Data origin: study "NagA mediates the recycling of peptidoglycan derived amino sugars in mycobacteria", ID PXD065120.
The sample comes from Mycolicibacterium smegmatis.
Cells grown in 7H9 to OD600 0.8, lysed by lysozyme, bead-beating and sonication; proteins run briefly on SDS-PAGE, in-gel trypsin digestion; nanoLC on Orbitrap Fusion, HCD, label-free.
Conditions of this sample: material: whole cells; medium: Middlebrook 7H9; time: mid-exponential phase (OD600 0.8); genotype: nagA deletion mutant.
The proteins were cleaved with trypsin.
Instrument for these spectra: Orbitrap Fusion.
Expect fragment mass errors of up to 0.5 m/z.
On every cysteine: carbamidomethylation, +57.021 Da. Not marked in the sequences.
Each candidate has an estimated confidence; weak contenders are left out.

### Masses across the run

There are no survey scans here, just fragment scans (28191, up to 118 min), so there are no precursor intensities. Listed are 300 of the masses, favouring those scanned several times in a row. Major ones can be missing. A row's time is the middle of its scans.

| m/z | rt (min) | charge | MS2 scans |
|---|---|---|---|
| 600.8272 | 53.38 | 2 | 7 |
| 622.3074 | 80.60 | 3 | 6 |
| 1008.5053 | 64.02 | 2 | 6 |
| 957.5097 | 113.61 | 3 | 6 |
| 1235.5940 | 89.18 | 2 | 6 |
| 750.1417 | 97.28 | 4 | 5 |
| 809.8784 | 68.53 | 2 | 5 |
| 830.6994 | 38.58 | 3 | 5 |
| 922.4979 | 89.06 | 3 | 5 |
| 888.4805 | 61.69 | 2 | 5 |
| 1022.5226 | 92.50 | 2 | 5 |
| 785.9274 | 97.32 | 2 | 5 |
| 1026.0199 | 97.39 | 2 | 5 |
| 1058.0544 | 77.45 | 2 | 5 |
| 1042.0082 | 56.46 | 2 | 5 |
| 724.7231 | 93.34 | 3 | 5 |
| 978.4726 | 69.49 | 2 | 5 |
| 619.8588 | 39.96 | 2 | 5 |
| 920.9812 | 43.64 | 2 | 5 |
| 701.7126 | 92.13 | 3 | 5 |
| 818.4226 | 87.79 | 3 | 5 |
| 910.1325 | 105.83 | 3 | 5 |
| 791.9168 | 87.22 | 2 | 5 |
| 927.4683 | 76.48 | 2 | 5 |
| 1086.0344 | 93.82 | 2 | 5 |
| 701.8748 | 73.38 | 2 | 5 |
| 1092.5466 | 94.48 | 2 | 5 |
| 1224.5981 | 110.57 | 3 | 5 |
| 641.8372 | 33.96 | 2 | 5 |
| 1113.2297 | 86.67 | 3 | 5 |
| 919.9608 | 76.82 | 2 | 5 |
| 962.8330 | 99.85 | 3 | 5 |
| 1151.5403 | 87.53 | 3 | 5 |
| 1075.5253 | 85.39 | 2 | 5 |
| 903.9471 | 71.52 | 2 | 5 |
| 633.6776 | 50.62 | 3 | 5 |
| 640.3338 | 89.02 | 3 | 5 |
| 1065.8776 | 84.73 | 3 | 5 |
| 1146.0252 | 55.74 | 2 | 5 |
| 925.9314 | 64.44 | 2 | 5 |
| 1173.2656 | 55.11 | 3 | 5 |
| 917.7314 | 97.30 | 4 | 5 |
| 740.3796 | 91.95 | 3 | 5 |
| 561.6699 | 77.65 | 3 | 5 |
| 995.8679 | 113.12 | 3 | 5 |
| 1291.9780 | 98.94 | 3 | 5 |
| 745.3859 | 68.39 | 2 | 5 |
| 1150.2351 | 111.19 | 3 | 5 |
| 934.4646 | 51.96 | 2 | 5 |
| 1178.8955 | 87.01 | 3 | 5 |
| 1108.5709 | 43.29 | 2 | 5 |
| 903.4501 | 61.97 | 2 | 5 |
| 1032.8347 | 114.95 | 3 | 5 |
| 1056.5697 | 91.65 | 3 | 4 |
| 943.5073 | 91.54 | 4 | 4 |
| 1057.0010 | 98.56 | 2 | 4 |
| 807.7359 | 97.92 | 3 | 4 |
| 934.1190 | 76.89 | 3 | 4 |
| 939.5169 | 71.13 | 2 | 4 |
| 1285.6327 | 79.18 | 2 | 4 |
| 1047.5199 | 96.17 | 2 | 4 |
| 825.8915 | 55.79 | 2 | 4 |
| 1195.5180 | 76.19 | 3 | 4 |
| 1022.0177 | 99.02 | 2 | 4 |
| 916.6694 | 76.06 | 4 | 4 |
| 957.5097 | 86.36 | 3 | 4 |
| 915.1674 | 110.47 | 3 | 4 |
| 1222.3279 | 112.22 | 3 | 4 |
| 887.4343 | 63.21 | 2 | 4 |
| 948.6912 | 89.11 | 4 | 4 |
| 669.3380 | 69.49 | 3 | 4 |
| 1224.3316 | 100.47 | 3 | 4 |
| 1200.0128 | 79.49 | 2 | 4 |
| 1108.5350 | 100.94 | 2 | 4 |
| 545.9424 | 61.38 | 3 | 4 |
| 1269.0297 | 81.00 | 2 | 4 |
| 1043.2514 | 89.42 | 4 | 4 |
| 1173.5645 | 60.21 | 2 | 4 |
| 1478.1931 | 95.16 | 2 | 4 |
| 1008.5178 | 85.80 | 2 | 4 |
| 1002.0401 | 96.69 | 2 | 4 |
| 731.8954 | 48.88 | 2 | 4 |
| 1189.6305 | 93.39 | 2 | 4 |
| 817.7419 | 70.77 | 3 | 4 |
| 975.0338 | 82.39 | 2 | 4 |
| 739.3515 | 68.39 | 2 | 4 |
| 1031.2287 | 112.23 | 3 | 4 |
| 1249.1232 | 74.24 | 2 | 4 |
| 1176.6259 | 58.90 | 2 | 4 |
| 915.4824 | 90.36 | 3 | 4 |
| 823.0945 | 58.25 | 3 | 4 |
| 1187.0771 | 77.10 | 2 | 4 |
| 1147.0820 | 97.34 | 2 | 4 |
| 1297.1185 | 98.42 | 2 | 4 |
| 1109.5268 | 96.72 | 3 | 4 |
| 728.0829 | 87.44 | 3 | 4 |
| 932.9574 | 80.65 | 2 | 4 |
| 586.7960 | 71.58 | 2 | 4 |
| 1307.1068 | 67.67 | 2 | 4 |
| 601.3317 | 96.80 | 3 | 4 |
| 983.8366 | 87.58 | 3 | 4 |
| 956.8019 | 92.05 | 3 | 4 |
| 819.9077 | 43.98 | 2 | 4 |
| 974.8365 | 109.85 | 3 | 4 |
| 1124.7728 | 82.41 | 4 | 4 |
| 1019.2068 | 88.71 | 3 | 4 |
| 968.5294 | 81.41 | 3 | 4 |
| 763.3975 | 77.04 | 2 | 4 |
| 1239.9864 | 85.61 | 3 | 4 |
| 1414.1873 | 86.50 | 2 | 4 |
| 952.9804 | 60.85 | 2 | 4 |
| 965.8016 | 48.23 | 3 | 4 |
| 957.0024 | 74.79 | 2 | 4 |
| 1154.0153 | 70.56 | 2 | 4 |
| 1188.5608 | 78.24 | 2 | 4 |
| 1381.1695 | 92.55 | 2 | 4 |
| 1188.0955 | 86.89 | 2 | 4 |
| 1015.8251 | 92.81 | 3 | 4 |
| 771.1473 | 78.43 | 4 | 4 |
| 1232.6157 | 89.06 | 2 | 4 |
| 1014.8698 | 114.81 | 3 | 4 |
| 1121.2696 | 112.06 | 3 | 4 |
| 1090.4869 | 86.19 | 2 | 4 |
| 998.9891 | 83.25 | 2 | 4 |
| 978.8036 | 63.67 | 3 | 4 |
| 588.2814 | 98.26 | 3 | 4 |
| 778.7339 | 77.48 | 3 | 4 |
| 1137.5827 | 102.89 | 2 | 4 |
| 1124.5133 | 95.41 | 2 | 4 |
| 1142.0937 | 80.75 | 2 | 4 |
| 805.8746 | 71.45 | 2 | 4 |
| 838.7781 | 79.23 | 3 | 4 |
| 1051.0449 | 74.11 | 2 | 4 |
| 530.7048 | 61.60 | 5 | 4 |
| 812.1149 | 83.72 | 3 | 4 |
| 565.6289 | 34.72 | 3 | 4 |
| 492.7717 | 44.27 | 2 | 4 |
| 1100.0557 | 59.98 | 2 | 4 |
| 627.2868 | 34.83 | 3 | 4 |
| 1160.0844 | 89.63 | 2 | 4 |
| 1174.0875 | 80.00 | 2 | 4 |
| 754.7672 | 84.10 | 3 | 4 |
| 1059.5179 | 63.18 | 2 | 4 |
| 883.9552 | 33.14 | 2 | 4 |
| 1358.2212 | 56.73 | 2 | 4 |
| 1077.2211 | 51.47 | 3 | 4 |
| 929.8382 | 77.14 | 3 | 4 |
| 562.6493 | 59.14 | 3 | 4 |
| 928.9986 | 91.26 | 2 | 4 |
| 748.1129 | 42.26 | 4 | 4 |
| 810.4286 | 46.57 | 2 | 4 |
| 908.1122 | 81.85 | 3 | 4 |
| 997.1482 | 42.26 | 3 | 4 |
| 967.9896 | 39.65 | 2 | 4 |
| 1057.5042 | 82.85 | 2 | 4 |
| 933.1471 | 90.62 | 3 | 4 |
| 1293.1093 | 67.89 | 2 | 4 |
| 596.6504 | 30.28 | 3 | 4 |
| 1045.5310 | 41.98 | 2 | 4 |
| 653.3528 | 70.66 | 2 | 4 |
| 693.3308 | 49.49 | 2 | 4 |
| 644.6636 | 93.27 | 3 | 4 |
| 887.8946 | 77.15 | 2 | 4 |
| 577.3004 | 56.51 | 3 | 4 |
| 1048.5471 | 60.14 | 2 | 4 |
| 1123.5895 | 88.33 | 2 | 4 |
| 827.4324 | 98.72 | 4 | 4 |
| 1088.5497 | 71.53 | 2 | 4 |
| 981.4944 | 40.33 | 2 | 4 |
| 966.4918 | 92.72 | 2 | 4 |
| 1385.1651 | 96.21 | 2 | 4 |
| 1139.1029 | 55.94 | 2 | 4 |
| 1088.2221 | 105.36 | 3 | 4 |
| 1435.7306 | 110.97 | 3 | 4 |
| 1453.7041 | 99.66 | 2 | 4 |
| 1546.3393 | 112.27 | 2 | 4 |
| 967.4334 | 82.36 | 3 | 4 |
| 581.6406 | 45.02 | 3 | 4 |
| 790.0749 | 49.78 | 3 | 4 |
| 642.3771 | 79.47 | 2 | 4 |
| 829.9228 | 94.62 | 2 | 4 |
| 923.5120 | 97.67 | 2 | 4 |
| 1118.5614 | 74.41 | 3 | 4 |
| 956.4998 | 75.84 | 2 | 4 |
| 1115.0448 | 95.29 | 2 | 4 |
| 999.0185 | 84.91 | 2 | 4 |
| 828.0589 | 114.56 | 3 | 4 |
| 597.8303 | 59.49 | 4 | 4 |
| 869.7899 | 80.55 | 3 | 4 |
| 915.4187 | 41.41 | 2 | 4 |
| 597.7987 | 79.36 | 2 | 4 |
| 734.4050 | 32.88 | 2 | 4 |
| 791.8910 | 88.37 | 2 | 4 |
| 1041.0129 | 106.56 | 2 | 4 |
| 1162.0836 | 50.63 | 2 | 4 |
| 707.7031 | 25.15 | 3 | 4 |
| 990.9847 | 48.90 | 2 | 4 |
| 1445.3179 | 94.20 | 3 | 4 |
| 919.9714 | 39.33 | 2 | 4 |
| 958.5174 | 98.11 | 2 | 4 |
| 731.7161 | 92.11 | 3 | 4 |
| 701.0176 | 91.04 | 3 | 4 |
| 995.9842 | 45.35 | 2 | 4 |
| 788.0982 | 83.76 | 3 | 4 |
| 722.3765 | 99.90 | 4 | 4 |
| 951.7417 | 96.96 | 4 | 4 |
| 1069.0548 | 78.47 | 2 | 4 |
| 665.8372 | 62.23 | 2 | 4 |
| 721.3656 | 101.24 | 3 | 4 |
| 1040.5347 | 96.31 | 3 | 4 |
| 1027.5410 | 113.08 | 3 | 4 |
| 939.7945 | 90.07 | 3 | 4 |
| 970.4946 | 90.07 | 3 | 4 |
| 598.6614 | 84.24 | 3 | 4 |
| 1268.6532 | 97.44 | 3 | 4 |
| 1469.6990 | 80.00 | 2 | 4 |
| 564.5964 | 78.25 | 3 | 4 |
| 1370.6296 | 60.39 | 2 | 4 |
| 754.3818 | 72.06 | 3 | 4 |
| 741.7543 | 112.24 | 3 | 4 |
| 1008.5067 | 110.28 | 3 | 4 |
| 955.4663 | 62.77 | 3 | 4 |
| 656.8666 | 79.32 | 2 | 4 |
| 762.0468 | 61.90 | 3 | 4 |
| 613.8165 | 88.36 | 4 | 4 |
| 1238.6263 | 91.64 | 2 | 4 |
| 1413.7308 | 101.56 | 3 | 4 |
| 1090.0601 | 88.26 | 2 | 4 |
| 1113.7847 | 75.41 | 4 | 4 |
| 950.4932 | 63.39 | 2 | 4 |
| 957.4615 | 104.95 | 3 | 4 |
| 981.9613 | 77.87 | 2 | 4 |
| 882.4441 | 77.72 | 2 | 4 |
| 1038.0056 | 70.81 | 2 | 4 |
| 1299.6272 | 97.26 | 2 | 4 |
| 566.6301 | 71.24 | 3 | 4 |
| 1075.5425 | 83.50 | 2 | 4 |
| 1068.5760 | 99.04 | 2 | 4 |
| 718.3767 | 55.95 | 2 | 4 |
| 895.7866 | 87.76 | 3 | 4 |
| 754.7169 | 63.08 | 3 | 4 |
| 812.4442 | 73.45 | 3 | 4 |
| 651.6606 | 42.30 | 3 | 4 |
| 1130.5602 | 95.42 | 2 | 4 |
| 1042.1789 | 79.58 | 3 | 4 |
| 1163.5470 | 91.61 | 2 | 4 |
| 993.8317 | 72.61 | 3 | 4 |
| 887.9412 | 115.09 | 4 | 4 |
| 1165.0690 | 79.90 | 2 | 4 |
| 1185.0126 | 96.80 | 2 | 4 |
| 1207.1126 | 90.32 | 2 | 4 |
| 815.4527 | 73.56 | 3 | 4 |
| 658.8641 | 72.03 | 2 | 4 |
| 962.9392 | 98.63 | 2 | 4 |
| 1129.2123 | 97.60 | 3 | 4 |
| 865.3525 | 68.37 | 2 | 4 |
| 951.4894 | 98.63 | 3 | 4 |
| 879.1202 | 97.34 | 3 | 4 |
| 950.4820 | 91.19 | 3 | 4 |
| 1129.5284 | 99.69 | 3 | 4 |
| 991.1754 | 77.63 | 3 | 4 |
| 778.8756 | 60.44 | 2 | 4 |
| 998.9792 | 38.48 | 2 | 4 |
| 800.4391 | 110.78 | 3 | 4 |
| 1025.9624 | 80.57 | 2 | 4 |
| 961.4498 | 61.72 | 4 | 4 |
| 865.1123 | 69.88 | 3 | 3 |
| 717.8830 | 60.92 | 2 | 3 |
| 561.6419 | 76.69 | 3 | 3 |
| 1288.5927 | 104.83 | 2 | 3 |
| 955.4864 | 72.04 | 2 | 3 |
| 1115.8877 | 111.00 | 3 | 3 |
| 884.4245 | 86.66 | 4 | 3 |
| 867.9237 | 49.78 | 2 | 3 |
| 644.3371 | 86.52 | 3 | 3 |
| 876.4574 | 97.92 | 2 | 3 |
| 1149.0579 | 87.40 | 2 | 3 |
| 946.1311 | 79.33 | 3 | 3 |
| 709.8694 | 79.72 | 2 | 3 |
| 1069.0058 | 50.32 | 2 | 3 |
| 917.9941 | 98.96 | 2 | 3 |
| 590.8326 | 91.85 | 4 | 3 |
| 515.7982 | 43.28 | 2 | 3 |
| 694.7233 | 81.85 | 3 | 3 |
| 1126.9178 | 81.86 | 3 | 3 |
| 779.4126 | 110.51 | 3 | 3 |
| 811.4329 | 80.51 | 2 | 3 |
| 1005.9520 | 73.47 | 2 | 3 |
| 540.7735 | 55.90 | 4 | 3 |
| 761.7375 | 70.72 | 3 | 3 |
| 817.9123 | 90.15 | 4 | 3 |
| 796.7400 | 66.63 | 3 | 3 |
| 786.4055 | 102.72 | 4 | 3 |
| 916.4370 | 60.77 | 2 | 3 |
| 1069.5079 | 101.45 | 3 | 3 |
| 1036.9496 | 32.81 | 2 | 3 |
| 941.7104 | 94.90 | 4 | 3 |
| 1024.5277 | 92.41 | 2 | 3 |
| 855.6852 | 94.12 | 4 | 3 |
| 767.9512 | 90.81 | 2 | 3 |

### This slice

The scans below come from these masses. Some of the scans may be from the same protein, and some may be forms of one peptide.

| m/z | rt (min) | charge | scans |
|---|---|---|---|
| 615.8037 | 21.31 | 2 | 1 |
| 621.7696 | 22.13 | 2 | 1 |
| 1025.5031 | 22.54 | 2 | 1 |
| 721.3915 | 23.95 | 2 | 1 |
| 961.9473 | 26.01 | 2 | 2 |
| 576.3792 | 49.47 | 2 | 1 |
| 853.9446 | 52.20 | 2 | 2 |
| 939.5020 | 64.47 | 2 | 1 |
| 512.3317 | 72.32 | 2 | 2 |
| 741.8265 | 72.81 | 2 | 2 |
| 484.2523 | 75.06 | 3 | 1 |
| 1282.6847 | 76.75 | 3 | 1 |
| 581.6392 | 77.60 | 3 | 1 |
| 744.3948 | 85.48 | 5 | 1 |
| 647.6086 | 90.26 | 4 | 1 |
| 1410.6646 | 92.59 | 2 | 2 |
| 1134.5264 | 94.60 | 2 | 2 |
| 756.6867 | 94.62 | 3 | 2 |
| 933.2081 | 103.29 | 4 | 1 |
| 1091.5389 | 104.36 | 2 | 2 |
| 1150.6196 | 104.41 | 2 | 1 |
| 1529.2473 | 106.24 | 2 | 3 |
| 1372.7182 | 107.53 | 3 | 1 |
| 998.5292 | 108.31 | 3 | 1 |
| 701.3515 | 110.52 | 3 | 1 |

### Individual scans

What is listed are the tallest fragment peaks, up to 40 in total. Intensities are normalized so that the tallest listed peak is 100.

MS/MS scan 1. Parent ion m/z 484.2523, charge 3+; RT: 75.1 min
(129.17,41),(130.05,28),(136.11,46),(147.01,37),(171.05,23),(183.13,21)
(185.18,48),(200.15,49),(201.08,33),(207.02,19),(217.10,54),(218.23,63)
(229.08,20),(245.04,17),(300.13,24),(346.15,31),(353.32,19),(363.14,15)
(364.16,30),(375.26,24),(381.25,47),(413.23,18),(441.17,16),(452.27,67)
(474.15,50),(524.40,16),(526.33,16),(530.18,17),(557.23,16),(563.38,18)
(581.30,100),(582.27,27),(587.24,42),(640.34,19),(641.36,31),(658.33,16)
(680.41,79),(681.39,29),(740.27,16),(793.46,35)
Candidate peptides:
1) TDEQLALVEAYAK	99%
Source protein: Aconitate hydratase A (acnA, A0QX20)
What each peak is: 147.01 [y1], 218.23 [y2], 381.25 [y3], 452.27 [y4], 581.30 [y5], 680.41 [y6], 793.46 [y7], 217.10 [b2], 346.15 [b3], 474.15 [b4], 587.24 [b5], 658.33 [b6], 129.17 [y1-18], 200.15 [y2-18], 363.14 [y3-18], 563.38 [y5-18], 640.34 [b6-18], 136.11 [immonium Y], 582.27 [y5 isotope], 681.39 [y6 isotope]

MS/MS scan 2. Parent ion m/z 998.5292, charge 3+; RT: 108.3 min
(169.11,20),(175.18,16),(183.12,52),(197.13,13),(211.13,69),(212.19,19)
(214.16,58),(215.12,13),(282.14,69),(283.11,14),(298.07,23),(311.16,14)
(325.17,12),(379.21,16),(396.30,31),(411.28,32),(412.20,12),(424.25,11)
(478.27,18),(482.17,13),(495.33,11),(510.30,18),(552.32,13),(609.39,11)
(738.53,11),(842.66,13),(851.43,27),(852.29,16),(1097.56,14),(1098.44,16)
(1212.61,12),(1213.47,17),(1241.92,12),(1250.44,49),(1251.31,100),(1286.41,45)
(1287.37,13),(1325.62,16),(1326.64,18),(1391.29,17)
Candidate peptides:
1) VNPLAPAELVIDHSVILDVFGNASAFER	90%
Source protein: Aconitate hydratase A (acnA, A0QX20)
What each peak is: 175.18 [y1], 609.39 [y5], 851.43 [y8], 1097.56 [y10], 1212.61 [y11], 1325.62 [y12], 1250.44 [y23^2+], 214.16 [b2], 311.16 [b3], 424.25 [b4], 495.33 [b5], 197.13 [b2-17], 478.27 [b5-17], 396.30 [a4], 852.29 [y8 isotope]

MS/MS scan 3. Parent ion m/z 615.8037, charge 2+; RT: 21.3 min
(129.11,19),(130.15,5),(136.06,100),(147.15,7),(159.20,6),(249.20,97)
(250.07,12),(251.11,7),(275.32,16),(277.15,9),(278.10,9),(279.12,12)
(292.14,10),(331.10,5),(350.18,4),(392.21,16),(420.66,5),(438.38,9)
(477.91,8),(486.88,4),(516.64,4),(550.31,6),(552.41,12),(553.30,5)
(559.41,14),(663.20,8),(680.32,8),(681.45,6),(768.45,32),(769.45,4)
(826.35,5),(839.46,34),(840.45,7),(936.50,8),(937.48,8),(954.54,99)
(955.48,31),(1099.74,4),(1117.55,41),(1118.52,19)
Candidate peptides:
1) IYDASENYKK	99%
Source protein: Aconitate hydratase A (acnA, A0QX20)
What each peak is: 147.15 [y1], 275.32 [y2], 438.38 [y3], 552.41 [y4], 768.45 [y6], 839.46 [y7], 954.54 [y8], 477.91 [y8^2+], 1117.55 [y9], 559.41 [y9^2+], 277.15 [b2], 392.21 [b3], 550.31 [b5], 129.11 [y1-18], 936.50 [y8-18], 937.48 [y8-17], 249.20 [a2], 136.06 [immonium Y], 553.30 [y4 isotope], 769.45 [y6 isotope], 840.45 [y7 isotope], 955.48 [y8 isotope], 1118.52 [y9 isotope]

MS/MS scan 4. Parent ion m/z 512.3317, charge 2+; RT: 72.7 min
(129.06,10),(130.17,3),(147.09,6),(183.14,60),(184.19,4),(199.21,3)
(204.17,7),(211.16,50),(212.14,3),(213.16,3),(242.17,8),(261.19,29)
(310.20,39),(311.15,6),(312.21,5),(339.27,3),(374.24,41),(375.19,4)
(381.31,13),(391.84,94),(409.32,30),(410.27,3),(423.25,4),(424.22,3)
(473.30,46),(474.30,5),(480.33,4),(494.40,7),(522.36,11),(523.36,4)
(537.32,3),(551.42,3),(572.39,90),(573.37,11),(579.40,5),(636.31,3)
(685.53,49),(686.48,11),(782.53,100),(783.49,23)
Candidate peptides:
1) AGIPLVVLGGK	99%
Source protein: Aconitate hydratase A (acnA, A0QX20)
What each peak is: 147.09 [y1], 204.17 [y2], 261.19 [y3], 374.24 [y4], 473.30 [y5], 572.39 [y6], 685.53 [y7], 782.53 [y8], 391.84 [y8^2+], 129.06 [b2], 242.17 [b3], 339.27 [b4], 551.42 [b6], 375.19 [y4 isotope], 474.30 [y5 isotope], 573.37 [y6 isotope], 686.48 [y7 isotope], 783.49 [y8 isotope]

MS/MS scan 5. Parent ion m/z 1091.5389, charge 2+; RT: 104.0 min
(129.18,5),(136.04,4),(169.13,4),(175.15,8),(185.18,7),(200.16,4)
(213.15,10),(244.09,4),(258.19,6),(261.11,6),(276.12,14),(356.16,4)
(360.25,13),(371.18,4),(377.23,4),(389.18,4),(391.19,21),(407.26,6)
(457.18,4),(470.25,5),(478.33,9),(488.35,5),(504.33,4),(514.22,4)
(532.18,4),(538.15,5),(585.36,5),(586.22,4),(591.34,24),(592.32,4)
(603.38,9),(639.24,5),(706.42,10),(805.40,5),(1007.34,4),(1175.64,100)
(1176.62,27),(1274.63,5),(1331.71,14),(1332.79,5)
Candidate peptides:
1) VIM(+15.99)QDFTGVPCIVDLATMR	99%
Source protein: Aconitate hydratase A (acnA, A0QX20)
What each peak is: 175.15 [y1], 407.26 [y3], 478.33 [y4], 591.34 [y5], 706.42 [y6], 805.40 [y7], 1175.64 [y10], 1274.63 [y11], 1331.71 [y12], 213.15 [b2], 360.25 [b3], 488.35 [b4], 603.38 [b5], 389.18 [y3-18], 470.25 [b4-18], 585.36 [b5-18], 185.18 [a2], 592.32 [y5 isotope], 1176.62 [y10 isotope], 1332.79 [y12 isotope]

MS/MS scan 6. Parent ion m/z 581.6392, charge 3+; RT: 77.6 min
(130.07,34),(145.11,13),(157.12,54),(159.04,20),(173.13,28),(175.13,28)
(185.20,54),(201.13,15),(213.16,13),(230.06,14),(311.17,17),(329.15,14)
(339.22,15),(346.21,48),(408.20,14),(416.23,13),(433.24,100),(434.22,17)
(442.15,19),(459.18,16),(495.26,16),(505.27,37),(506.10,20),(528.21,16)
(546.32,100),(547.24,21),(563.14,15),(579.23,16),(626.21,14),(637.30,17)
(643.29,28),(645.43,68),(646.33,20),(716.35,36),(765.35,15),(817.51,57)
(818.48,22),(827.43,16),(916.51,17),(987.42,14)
Candidate peptides:
1) AINDNDLAVTAVLSGNR	99%
Source protein: Aconitate hydratase A (acnA, A0QX20)
What each peak is: 175.13 [y1], 145.11 [y2^2+], 346.21 [y3], 433.24 [y4], 546.32 [y5], 645.43 [y6], 716.35 [y7], 817.51 [y8], 916.51 [y9], 459.18 [y9^2+], 185.20 [b2], 528.21 [b5], 643.29 [b6], 827.43 [b8], 329.15 [y3-17], 416.23 [y4-17], 626.21 [b6-17], 505.27 [b10-18^2+], 157.12 [a2 or y1-18], 434.22 [y4 isotope], 547.24 [y5 isotope], 646.33 [y6 isotope], 818.48 [y8 isotope]

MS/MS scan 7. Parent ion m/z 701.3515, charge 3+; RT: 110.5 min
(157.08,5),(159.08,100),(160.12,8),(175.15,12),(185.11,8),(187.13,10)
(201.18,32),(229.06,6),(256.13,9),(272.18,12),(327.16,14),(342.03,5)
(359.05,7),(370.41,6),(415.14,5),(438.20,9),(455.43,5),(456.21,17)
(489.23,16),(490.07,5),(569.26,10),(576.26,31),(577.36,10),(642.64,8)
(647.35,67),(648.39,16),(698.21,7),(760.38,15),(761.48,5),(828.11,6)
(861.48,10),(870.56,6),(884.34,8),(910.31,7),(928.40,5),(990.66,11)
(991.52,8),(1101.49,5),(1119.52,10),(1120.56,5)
Candidate peptides:
1) DIWPSAAEIEETIASSINR	99%
Source protein: Aconitate hydratase A (acnA, A0QX20)
What each peak is: 175.15 [y1], 489.23 [y4], 576.26 [y5], 647.35 [y6], 760.38 [y7], 861.48 [y8], 990.66 [y9], 1119.52 [y10], 229.06 [b2], 415.14 [b3], 870.56 [b8], 157.08 [y1-18], 272.18 [y2-17], 1101.49 [y10-18], 928.40 [y17-18^2+], 201.18 [a2], 159.08 [immonium W], 490.07 [y4 isotope], 577.36 [y5 isotope], 648.39 [y6 isotope], 761.48 [y7 isotope], 991.52 [y9 isotope], 1120.56 [y10 isotope]

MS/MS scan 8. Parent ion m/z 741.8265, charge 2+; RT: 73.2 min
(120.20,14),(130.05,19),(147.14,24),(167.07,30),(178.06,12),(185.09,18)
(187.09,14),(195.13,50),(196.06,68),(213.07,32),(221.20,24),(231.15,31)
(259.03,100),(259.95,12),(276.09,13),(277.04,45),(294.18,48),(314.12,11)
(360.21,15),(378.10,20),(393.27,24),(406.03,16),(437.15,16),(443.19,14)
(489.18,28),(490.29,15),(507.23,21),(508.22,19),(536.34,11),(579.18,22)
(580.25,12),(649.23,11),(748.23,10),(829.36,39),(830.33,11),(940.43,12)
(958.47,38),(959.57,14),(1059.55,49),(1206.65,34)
Candidate peptides:
1) EM(+15.99)FTESYADVFK	99%
Source protein: Aconitate hydratase A (acnA, A0QX20)
What each peak is: 147.14 [y1], 294.18 [y2], 393.27 [y3], 579.18 [y5], 829.36 [y7], 958.47 [y8], 1059.55 [y9], 1206.65 [y10], 277.04 [b2], 130.05 [y1-17], 276.09 [y2-18], 940.43 [y8-18], 259.03 [b2-18], 507.23 [b4-18], 120.20 [immonium F], 830.33 [y7 isotope], 959.57 [y8 isotope]

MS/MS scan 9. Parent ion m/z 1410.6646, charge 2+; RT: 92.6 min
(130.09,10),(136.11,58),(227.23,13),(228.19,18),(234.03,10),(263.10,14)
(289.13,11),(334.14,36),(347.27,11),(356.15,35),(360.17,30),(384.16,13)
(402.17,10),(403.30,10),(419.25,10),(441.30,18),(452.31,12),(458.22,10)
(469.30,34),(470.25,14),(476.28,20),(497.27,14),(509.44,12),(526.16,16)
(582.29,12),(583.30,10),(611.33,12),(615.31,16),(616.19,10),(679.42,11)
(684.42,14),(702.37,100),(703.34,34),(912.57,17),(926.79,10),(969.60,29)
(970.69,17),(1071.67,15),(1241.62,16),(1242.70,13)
Candidate peptides:
1) LGYYLGGYGCTTCIGNTGPLPEEISK	90%
Source protein: Aconitate hydratase A (acnA, A0QX20)
What each peak is: 234.03 [y2], 347.27 [y3], 476.28 [y4], 702.37 [y6], 912.57 [y8], 969.60 [y9], 1241.62 [y12], 334.14 [b3], 497.27 [b4], 130.09 [y1-17], 458.22 [y4-18], 684.42 [y6-18], 469.30 [a4], 582.29 [a5], 136.11 [immonium Y], 703.34 [y6 isotope], 970.69 [y9 isotope], 1242.70 [y12 isotope]

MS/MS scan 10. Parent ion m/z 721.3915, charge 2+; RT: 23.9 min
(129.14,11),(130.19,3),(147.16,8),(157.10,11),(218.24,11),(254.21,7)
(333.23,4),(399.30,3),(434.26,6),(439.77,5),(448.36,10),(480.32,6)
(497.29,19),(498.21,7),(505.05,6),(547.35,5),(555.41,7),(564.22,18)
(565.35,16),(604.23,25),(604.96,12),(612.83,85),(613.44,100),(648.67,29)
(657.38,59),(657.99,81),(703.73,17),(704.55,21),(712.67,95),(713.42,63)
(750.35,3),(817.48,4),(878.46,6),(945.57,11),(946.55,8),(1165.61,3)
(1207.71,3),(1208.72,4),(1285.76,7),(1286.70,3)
Candidate peptides:
1) RPQDRIELTDAK	99%
Source protein: Aconitate hydratase A (acnA, A0QX20)
What each peak is: 147.16 [y1], 218.24 [y2], 333.23 [y3], 434.26 [y4], 547.35 [y5], 945.57 [y8], 1285.76 [y11], 254.21 [b2], 497.29 [b4], 448.36 [b7^2+], 505.05 [b8^2+], 555.41 [b9^2+], 612.83 [b10^2+], 648.67 [b11^2+], 480.32 [b4-17], 878.46 [b7-17], 1207.71 [b10-17], 129.14 [a1 or y1-18], 712.67 [precursor-18^2+], 498.21 [b4 isotope], 946.55 [y8 isotope], 1286.70 [y11 isotope]

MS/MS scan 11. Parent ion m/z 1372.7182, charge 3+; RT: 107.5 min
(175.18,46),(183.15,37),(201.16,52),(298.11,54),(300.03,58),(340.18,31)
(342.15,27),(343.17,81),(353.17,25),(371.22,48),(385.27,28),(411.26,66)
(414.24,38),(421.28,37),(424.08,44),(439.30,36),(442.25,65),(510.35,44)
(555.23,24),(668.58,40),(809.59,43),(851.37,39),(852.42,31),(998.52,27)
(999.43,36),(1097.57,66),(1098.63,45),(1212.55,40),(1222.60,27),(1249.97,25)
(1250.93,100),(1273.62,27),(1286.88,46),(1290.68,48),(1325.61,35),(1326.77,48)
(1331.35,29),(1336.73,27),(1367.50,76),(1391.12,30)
Compared with scan 2, this peptide measures about 1122.57 Da heavier. The peaks in common include scan 2's y1, y8, y10, y11 and y12. Shifted by that mass: scan 2's b2 to 1336.73 (b14 here).
Candidate peptides:
1) EAVAALGGDPNKVNPLAPAELVIDHSVILDVFGNASAFER	90%
Source protein: Aconitate hydratase A (acnA, A0QX20)
What each peak is: 175.18 [y1], 851.37 [y8], 998.52 [y9], 1097.57 [y10], 1212.55 [y11], 1325.61 [y12], 1391.12 [y26^2+], 201.16 [b2], 300.03 [b3], 371.22 [b4], 442.25 [b5], 555.23 [b6], 1222.60 [b13], 1336.73 [b14], 809.59 [b17^2+], 353.17 [b4-18], 1098.63 [y10 isotope]

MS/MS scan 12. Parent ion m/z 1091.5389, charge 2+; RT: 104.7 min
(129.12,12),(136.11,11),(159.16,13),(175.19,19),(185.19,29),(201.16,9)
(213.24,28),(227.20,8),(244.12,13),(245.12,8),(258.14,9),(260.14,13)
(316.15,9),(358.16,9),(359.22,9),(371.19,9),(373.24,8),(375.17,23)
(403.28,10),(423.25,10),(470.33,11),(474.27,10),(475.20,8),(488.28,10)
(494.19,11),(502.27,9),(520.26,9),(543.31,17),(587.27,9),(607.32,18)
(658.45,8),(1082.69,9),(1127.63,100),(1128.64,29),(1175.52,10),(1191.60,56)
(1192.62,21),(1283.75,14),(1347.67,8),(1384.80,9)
Candidate peptides:
1) VIMQDFTGVPCIVDLATM(+15.99)R	90%
Source protein: Aconitate hydratase A (acnA, A0QX20)
What each peak is: 175.19 [y1], 423.25 [y3], 494.19 [y4], 607.32 [y5], 1191.60 [y10], 1347.67 [y12], 213.24 [b2], 587.27 [b5], 185.19 [a2], 316.15 [a3], 1082.69 [precursor-18^2+], 1192.62 [y10 isotope]

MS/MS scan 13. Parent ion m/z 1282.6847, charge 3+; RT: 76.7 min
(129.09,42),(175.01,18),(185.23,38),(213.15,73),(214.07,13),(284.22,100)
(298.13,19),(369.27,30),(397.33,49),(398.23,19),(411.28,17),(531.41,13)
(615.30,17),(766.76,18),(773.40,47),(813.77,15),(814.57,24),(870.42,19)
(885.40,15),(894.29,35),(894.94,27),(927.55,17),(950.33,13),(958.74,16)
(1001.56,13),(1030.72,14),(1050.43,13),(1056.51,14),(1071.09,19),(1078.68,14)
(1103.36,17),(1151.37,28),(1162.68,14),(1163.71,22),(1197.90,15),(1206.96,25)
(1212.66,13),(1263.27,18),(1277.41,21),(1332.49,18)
Candidate peptides:
1) VLALLGDSVTTDHISPAGAIKPGTPAAQYLDANGVERK	90%
Source protein: Aconitate hydratase A (acnA, A0QX20)
What each peak is: 531.41 [y4], 773.40 [y7], 1001.56 [y9], 894.29 [y17^2+], 1050.43 [y20^2+], 1078.68 [y21^2+], 1162.68 [y23^2+], 213.15 [b2], 284.22 [b3], 397.33 [b4], 1030.72 [b21^2+], 1206.96 [b25^2+], 894.94 [b28^3+], 129.09 [y1-18], 870.42 [y8-18], 185.23 [a2], 369.27 [a4], 1197.90 [b25-18^2+ or y24-17^2+], 398.23 [b4 isotope]

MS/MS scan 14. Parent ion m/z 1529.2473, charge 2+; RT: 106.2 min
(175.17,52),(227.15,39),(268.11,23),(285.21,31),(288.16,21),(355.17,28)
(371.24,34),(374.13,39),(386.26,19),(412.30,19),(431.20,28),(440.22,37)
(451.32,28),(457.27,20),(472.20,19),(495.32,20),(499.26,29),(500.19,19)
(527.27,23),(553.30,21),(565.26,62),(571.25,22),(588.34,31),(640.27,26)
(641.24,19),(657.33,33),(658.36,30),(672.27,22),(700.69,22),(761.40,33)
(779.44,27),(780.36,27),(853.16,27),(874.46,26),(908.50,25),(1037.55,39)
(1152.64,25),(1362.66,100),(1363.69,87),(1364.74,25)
Candidate peptides:
1) ATLGNMSPEFGSTAAIFPIDEETINYLR	90%
Source protein: Aconitate hydratase A (acnA, A0QX20)
What each peak is: 175.17 [y1], 288.16 [y2], 451.32 [y3], 565.26 [y4], 779.44 [y6], 908.50 [y7], 1037.55 [y8], 1152.64 [y9], 1362.66 [y11], 457.27 [b5], 588.34 [b6], 268.11 [b3-18], 440.22 [b5-17], 571.25 [b6-17], 657.33 [b7-18], 1363.69 [y11 isotope]

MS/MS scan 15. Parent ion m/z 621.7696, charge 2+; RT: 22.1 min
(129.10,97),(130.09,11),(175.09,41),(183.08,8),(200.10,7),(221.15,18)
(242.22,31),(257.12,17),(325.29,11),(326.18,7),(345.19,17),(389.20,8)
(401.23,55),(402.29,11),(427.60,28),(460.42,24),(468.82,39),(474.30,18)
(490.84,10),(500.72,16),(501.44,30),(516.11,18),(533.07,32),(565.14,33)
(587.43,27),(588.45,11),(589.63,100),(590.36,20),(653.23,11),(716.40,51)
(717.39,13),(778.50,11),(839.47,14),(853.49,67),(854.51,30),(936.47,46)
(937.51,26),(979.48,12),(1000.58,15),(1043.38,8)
Candidate peptides:
1) AQGM(+15.99)WHDPER	90%
Source protein: Aconitate hydratase A (acnA, A0QX20)
What each peak is: 175.09 [y1], 401.23 [y3], 516.11 [y4], 653.23 [y5], 839.47 [y6], 1043.38 [y8], 200.10 [b2], 257.12 [b3], 590.36 [b5], 183.08 [b2-17], 402.29 [y3 isotope]

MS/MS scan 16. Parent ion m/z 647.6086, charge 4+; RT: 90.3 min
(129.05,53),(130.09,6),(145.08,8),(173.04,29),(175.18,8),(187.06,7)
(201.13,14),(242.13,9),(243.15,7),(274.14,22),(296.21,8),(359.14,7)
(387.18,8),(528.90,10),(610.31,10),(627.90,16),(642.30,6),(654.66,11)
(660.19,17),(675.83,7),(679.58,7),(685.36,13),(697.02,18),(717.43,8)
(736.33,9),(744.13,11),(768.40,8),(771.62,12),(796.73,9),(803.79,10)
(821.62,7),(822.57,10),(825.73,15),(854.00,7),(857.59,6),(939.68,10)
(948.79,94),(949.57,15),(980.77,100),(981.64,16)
Candidate peptides:
1) LSGEIKPGVTATDVVLTVTDM(+15.99)LRR	99%
Source protein: Aconitate hydratase A (acnA, A0QX20)
What each peak is: 175.18 [y1], 296.21 [y4^2+], 660.19 [y11^2+], 717.43 [y12^2+], 768.40 [y13^2+], 803.79 [y14^2+], 854.00 [y15^2+], 980.77 [y18^2+], 697.02 [y19^3+], 796.73 [y22^3+], 825.73 [y23^3+], 201.13 [b2], 387.18 [b4], 685.36 [b14^2+], 675.83 [b14-18^2+], 173.04 [a2], 359.14 [a4], 610.31 [b6-18 or y10^2+]

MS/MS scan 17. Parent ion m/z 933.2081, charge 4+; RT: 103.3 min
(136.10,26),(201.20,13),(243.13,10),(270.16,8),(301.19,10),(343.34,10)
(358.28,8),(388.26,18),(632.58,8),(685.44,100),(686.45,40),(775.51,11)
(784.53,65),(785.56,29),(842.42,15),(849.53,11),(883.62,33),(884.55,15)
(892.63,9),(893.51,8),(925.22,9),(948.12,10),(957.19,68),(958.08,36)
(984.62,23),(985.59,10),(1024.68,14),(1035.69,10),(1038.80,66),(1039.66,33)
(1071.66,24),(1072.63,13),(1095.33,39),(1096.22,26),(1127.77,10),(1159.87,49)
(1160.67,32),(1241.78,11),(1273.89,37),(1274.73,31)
Candidate peptides:
1) AQGM(+15.99)WHDPEREPVFSEYLELDLSTVVPSISGPK	90%
Source protein: Aconitate hydratase A (acnA, A0QX20)
What each peak is: 301.19 [y3], 388.26 [y4], 685.44 [y7], 343.34 [y7^2+], 784.53 [y8], 883.62 [y9], 984.62 [y10], 1071.66 [y11], 842.42 [b7], 775.51 [b13^2+], 892.63 [b15^2+], 957.19 [b16^2+], 1038.80 [b17^2+], 1095.33 [b18^2+], 1159.87 [b19^2+], 1273.89 [b21^2+], 948.12 [b16-18^2+], 136.10 [immonium Y], 686.45 [y7 isotope], 785.56 [y8 isotope], 884.55 [y9 isotope], 985.59 [y10 isotope], 1072.63 [y11 isotope]

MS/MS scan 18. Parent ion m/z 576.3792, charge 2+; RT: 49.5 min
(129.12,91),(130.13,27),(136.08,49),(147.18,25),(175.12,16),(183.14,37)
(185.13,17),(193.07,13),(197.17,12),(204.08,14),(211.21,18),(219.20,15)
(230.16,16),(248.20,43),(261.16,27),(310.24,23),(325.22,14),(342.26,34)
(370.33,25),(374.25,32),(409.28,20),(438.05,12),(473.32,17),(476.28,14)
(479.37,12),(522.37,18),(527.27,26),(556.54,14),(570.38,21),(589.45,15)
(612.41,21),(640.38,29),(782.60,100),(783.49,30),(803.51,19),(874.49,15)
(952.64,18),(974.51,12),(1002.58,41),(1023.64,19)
Relative to scan 4, the neutral mass is about 128.10 Da heavier. Shared peaks include scan 4's y1, y2, y3, y4, y5 and y8. Shifted by that mass: scan 4's b3 to 370.33 (b4 here).
Candidate peptides:
1) KAGIPLVVLGGK	99%
Source protein: Aconitate hydratase A (acnA, A0QX20)
What each peak is: 147.18 [y1], 204.08 [y2], 261.16 [y3], 374.25 [y4], 473.32 [y5], 782.60 [y8], 952.64 [y10], 1023.64 [y11], 370.33 [b4], 129.12 [y1-18], 183.14 [b2-17], 342.26 [a4], 783.49 [y8 isotope]

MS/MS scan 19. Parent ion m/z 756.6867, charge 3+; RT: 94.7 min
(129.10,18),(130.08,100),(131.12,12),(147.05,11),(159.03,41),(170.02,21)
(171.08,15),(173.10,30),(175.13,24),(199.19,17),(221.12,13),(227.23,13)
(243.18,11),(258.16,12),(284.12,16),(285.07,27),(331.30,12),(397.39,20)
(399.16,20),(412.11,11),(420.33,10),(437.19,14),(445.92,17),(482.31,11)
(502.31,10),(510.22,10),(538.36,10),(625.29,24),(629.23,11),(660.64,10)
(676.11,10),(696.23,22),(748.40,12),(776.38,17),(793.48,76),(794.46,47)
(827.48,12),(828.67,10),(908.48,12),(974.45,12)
Candidate peptides:
1) SLPTPEGDTFEWDPASTYVR	90%
Source protein: Aconitate hydratase A (acnA, A0QX20)
What each peak is: 175.13 [y1], 437.19 [y3], 538.36 [y4], 696.23 [y6], 793.48 [y7], 397.39 [y7^2+], 908.48 [y8], 399.16 [b4], 776.38 [y7-17], 173.10 [a2], 625.29 [y5 or b6], 159.03 [immonium W], 794.46 [y7 isotope]

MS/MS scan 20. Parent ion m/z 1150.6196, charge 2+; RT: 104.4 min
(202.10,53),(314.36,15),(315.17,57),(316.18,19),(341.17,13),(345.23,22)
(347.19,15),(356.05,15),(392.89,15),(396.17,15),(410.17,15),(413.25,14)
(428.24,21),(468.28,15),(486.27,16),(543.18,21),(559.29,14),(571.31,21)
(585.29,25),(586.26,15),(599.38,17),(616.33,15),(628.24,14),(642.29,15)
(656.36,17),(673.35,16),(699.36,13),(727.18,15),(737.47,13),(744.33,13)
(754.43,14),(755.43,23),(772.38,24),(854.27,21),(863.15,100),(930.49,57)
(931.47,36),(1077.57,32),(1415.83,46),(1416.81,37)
Candidate peptides:
1) SNLIGMGVIPLQFPAGESAASLK	90%
Source protein: Aconitate hydratase A (acnA, A0QX20)
What each peak is: 347.19 [y3], 930.49 [y10], 1077.57 [y11], 1415.83 [y14], 202.10 [b2], 315.17 [b3], 428.24 [b4], 616.33 [b6], 673.35 [b7], 772.38 [b8], 559.29 [y6-17], 699.36 [y14-18^2+], 410.17 [b4-18], 468.28 [b5-17], 599.38 [b6-17], 656.36 [b7-17], 754.43 [b8-18], 755.43 [b8-17], 744.33 [a8 or y8-18], 931.47 [y10 isotope], 1416.81 [y14 isotope]

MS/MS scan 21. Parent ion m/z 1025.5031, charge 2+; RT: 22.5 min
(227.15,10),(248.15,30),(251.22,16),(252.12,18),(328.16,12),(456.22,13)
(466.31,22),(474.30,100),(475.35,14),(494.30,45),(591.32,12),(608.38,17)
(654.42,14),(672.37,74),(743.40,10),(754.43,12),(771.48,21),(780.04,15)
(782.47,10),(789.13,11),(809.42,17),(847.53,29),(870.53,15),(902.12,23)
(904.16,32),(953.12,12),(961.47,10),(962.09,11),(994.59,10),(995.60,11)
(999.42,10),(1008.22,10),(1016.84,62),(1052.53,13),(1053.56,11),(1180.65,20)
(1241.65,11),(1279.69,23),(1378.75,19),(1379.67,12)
Candidate peptides:
1) KDIHNYVEQNHPTPETK	99%
Source protein: Aconitate hydratase A (acnA, A0QX20)
What each peak is: 248.15 [y2], 474.30 [y4], 672.37 [y6], 809.42 [y7], 1180.65 [y10], 1279.69 [y11], 847.53 [y14^2+], 904.16 [y15^2+], 961.47 [y16^2+], 494.30 [b4], 608.38 [b5], 771.48 [b6], 870.53 [b7], 999.42 [b8], 1241.65 [b10], 1378.75 [b11], 789.13 [b13^2+], 902.12 [b15^2+], 456.22 [y4-18], 654.42 [y6-18], 227.15 [b2-17], 591.32 [b5-17], 754.43 [b6-17], 466.31 [a4], 743.40 [a6], 1016.84 [precursor-18^2+], 475.35 [y4 isotope], 1379.67 [b11 isotope]

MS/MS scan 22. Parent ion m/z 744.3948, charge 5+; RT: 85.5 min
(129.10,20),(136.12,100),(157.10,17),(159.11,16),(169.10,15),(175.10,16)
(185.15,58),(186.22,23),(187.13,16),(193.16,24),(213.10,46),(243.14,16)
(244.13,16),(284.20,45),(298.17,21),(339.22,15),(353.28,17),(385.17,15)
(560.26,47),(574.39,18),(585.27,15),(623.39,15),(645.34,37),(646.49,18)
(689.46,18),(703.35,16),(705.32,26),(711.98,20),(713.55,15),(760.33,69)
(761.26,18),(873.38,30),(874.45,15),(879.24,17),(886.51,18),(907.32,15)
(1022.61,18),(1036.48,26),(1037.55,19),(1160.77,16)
Compared with scan 13, the neutral mass is about 128.09 Da lighter. Shared peaks include scan 13's b2 and b3. Moved by the same mass: that scan's y7 to 645.34 (y6 here), y9 to 873.38 (y8 here).
Candidate peptides:
1) VLALLGDSVTTDHISPAGAIKPGTPAAQYLDANGVER	90%
Source protein: Aconitate hydratase A (acnA, A0QX20)
What each peak is: 175.10 [y1], 574.39 [y5], 645.34 [y6], 760.33 [y7], 873.38 [y8], 1036.48 [y9], 213.10 [b2], 284.20 [b3], 157.10 [y1-18], 185.15 [a2], 385.17 [y3-18 or b8^2+], 136.12 [immonium Y], 646.49 [y6 isotope], 761.26 [y7 isotope], 1037.55 [y9 isotope]

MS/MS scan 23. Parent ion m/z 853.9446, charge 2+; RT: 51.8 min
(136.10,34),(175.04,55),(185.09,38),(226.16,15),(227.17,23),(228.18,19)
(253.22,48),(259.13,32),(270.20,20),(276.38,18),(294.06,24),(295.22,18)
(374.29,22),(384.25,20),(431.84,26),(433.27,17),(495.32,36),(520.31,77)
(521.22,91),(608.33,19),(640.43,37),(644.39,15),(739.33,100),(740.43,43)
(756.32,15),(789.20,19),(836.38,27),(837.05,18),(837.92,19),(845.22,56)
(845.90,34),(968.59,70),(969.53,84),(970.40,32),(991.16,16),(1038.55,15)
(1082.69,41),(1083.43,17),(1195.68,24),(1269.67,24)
Candidate peptides:
1) LRNQLLDDVSGGYTR	99%
Source protein: Aconitate hydratase A (acnA, A0QX20)
What each peak is: 175.04 [y1], 276.38 [y2], 640.43 [y6], 739.33 [y7], 969.53 [y9], 1082.69 [y10], 1195.68 [y11], 270.20 [b2], 384.25 [b3], 968.59 [b8], 253.22 [b2-17], 495.32 [b4-17], 608.33 [b5-17], 836.38 [y8-18 or b7-17], 845.22 [precursor-18^2+], 845.90 [precursor-17^2+], 136.10 [immonium Y], 740.43 [y7 isotope], 970.40 [y9 isotope]

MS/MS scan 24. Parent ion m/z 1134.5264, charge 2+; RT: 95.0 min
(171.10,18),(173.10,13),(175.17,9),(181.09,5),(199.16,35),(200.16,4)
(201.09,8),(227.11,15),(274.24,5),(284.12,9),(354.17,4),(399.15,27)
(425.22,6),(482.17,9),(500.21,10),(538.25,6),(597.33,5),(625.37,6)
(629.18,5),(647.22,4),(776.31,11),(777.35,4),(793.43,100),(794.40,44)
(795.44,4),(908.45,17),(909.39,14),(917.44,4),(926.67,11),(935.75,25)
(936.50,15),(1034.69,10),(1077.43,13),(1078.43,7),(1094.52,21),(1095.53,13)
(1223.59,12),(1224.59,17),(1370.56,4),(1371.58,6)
The same neutral mass as scan 19, at another charge and at about the same time. The peaks in common include scan 19's b4, y1, y4, y7 and y8.
Candidate peptides:
1) SLPTPEGDTFEWDPASTYVR	99%
Source protein: Aconitate hydratase A (acnA, A0QX20)
What each peak is: 175.17 [y1], 274.24 [y2], 538.25 [y4], 793.43 [y7], 908.45 [y8], 1094.52 [y9], 1223.59 [y10], 1370.56 [y11], 935.75 [y16^2+], 1034.69 [y18^2+], 201.09 [b2], 399.15 [b4], 776.31 [y7-17], 1077.43 [y9-17], 926.67 [y16-18^2+], 173.10 [a2], 597.33 [a6], 777.35 [y7-17 isotope], 794.40 [y7 isotope], 1078.43 [y9-17 isotope], 1095.53 [y9 isotope]

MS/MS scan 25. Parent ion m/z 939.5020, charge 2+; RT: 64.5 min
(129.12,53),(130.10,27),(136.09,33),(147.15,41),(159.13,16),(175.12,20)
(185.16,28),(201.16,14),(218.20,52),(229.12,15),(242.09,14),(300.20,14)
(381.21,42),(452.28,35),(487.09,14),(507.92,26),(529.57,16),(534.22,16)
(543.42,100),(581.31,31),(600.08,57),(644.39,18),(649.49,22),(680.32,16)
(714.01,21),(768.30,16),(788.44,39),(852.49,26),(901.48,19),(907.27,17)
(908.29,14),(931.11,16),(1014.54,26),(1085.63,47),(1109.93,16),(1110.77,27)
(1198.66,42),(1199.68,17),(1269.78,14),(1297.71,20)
Against scan 1, the neutral mass is about 427.25 Da heavier. Shared peaks include that scan's y1, y2, y3, y4, y5 and y6. Moved by the same mass: that scan's b2 to 644.39 (b6 here), b4 to 901.48 (b8 here), b5 to 1014.54 (b9 here), b6 to 1085.63 (b10 here).
Candidate peptides:
1) LTGRTDEQLALVEAYAK	99%
Source protein: Aconitate hydratase A (acnA, A0QX20)
What each peak is: 147.15 [y1], 218.20 [y2], 381.21 [y3], 452.28 [y4], 581.31 [y5], 680.32 [y6], 644.39 [b6], 901.48 [b8], 1014.54 [b9], 507.92 [b9^2+], 1085.63 [b10], 543.42 [b10^2+], 1198.66 [b11], 600.08 [b11^2+], 1297.71 [b12], 649.49 [b12^2+], 714.01 [b13^2+], 129.12 [y1-18], 201.16 [y2-17], 1269.78 [a12], 136.09 [immonium Y], 1199.68 [b11 isotope]

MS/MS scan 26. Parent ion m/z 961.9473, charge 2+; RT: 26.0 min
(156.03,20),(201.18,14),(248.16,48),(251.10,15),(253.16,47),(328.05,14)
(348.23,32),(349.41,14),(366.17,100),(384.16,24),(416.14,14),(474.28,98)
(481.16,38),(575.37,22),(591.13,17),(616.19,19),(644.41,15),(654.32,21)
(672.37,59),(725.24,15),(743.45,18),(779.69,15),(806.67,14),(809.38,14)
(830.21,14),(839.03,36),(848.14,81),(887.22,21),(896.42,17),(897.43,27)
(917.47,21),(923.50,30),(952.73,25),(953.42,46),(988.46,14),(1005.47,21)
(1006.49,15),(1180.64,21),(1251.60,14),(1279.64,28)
Compared with scan 21, the neutral mass is about 127.11 Da lighter. Shared peaks include scan 21's y2, y4, y6, y7, y10 and y11. Moved by the same mass: that scan's b5 to 481.16 (b4 here), b6 to 644.41 (b5 here), b7 to 743.45 (b6 here), b11 to 1251.60 (b10 here).
Candidate peptides:
1) DIHN(+0.98)YVEQNHPTPETK	99%
Source protein: Aconitate hydratase A (acnA, A0QX20)
What each peak is: 248.16 [y2], 474.28 [y4], 575.37 [y5], 672.37 [y6], 809.38 [y7], 923.50 [y8], 1180.64 [y10], 591.13 [y10^2+], 1279.64 [y11], 779.69 [y13^2+], 848.14 [y14^2+], 366.17 [b3], 481.16 [b4], 644.41 [b5], 743.45 [b6], 1251.60 [b10], 654.32 [y6-18], 348.23 [b3-18], 201.18 [a2], 616.19 [a5], 725.24 [b6-18 or b12^2+], 953.42 [precursor-18^2+]

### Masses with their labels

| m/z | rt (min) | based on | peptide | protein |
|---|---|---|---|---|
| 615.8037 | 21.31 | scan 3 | IYDASENYKK | acnA |
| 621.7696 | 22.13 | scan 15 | AQGM(+15.99)WHDPER | acnA |
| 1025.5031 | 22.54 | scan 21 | KDIHNYVEQNHPTPETK | acnA |
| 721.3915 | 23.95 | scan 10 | RPQDRIELTDAK | acnA |
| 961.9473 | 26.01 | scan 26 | DIHN(+0.98)YVEQNHPTPETK | acnA |
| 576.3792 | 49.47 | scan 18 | KAGIPLVVLGGK | acnA |
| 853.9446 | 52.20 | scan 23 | LRNQLLDDVSGGYTR | acnA |
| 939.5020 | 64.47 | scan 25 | LTGRTDEQLALVEAYAK | acnA |
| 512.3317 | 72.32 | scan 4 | AGIPLVVLGGK | acnA |
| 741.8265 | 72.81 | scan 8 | EM(+15.99)FTESYADVFK | acnA |
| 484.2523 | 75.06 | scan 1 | TDEQLALVEAYAK | acnA |
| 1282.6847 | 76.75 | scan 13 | VLALLGDSVTTDHISPAGAIKPGTPAAQYLDANGVERK | acnA |
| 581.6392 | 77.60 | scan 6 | AINDNDLAVTAVLSGNR | acnA |
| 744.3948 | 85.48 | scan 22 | VLALLGDSVTTDHISPAGAIKPGTPAAQYLDANGVER | acnA |
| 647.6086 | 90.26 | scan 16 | LSGEIKPGVTATDVVLTVTDM(+15.99)LRR | acnA |
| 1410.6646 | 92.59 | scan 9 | LGYYLGGYGCTTCIGNTGPLPEEISK | acnA |
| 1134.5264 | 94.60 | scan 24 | SLPTPEGDTFEWDPASTYVR | acnA |
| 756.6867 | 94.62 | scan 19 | SLPTPEGDTFEWDPASTYVR | acnA |
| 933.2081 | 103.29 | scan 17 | AQGM(+15.99)WHDPEREPVFSEYLELDLSTVVPSISGPK | acnA |
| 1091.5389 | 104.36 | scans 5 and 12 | VIM(+15.99)QDFTGVPCIVDLATMR | acnA |
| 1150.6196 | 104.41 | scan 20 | SNLIGMGVIPLQFPAGESAASLK | acnA |
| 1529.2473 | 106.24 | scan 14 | ATLGNMSPEFGSTAAIFPIDEETINYLR | acnA |
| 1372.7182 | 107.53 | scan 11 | EAVAALGGDPNKVNPLAPAELVIDHSVILDVFGNASAFER | acnA |
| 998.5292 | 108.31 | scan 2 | VNPLAPAELVIDHSVILDVFGNASAFER | acnA |
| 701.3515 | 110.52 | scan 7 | DIWPSAAEIEETIASSINR | acnA |

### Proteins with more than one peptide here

- Scans 1, 2, 3, 4, 5, 6, 7, 8, 9, 10, 11, 12, 13, 14, 15, 16, 17, 18, 19, 20, 21, 22, 23, 24, 25 and 26: 24 peptides of Aconitate hydratase A (acnA, A0QX20). These scans cover residues 89-147, 253-276, 300-389, 394-410, 535-577, 629-659, 666-685, 708-745, 770-784, 796-816 and 850-872 of its 943 residues.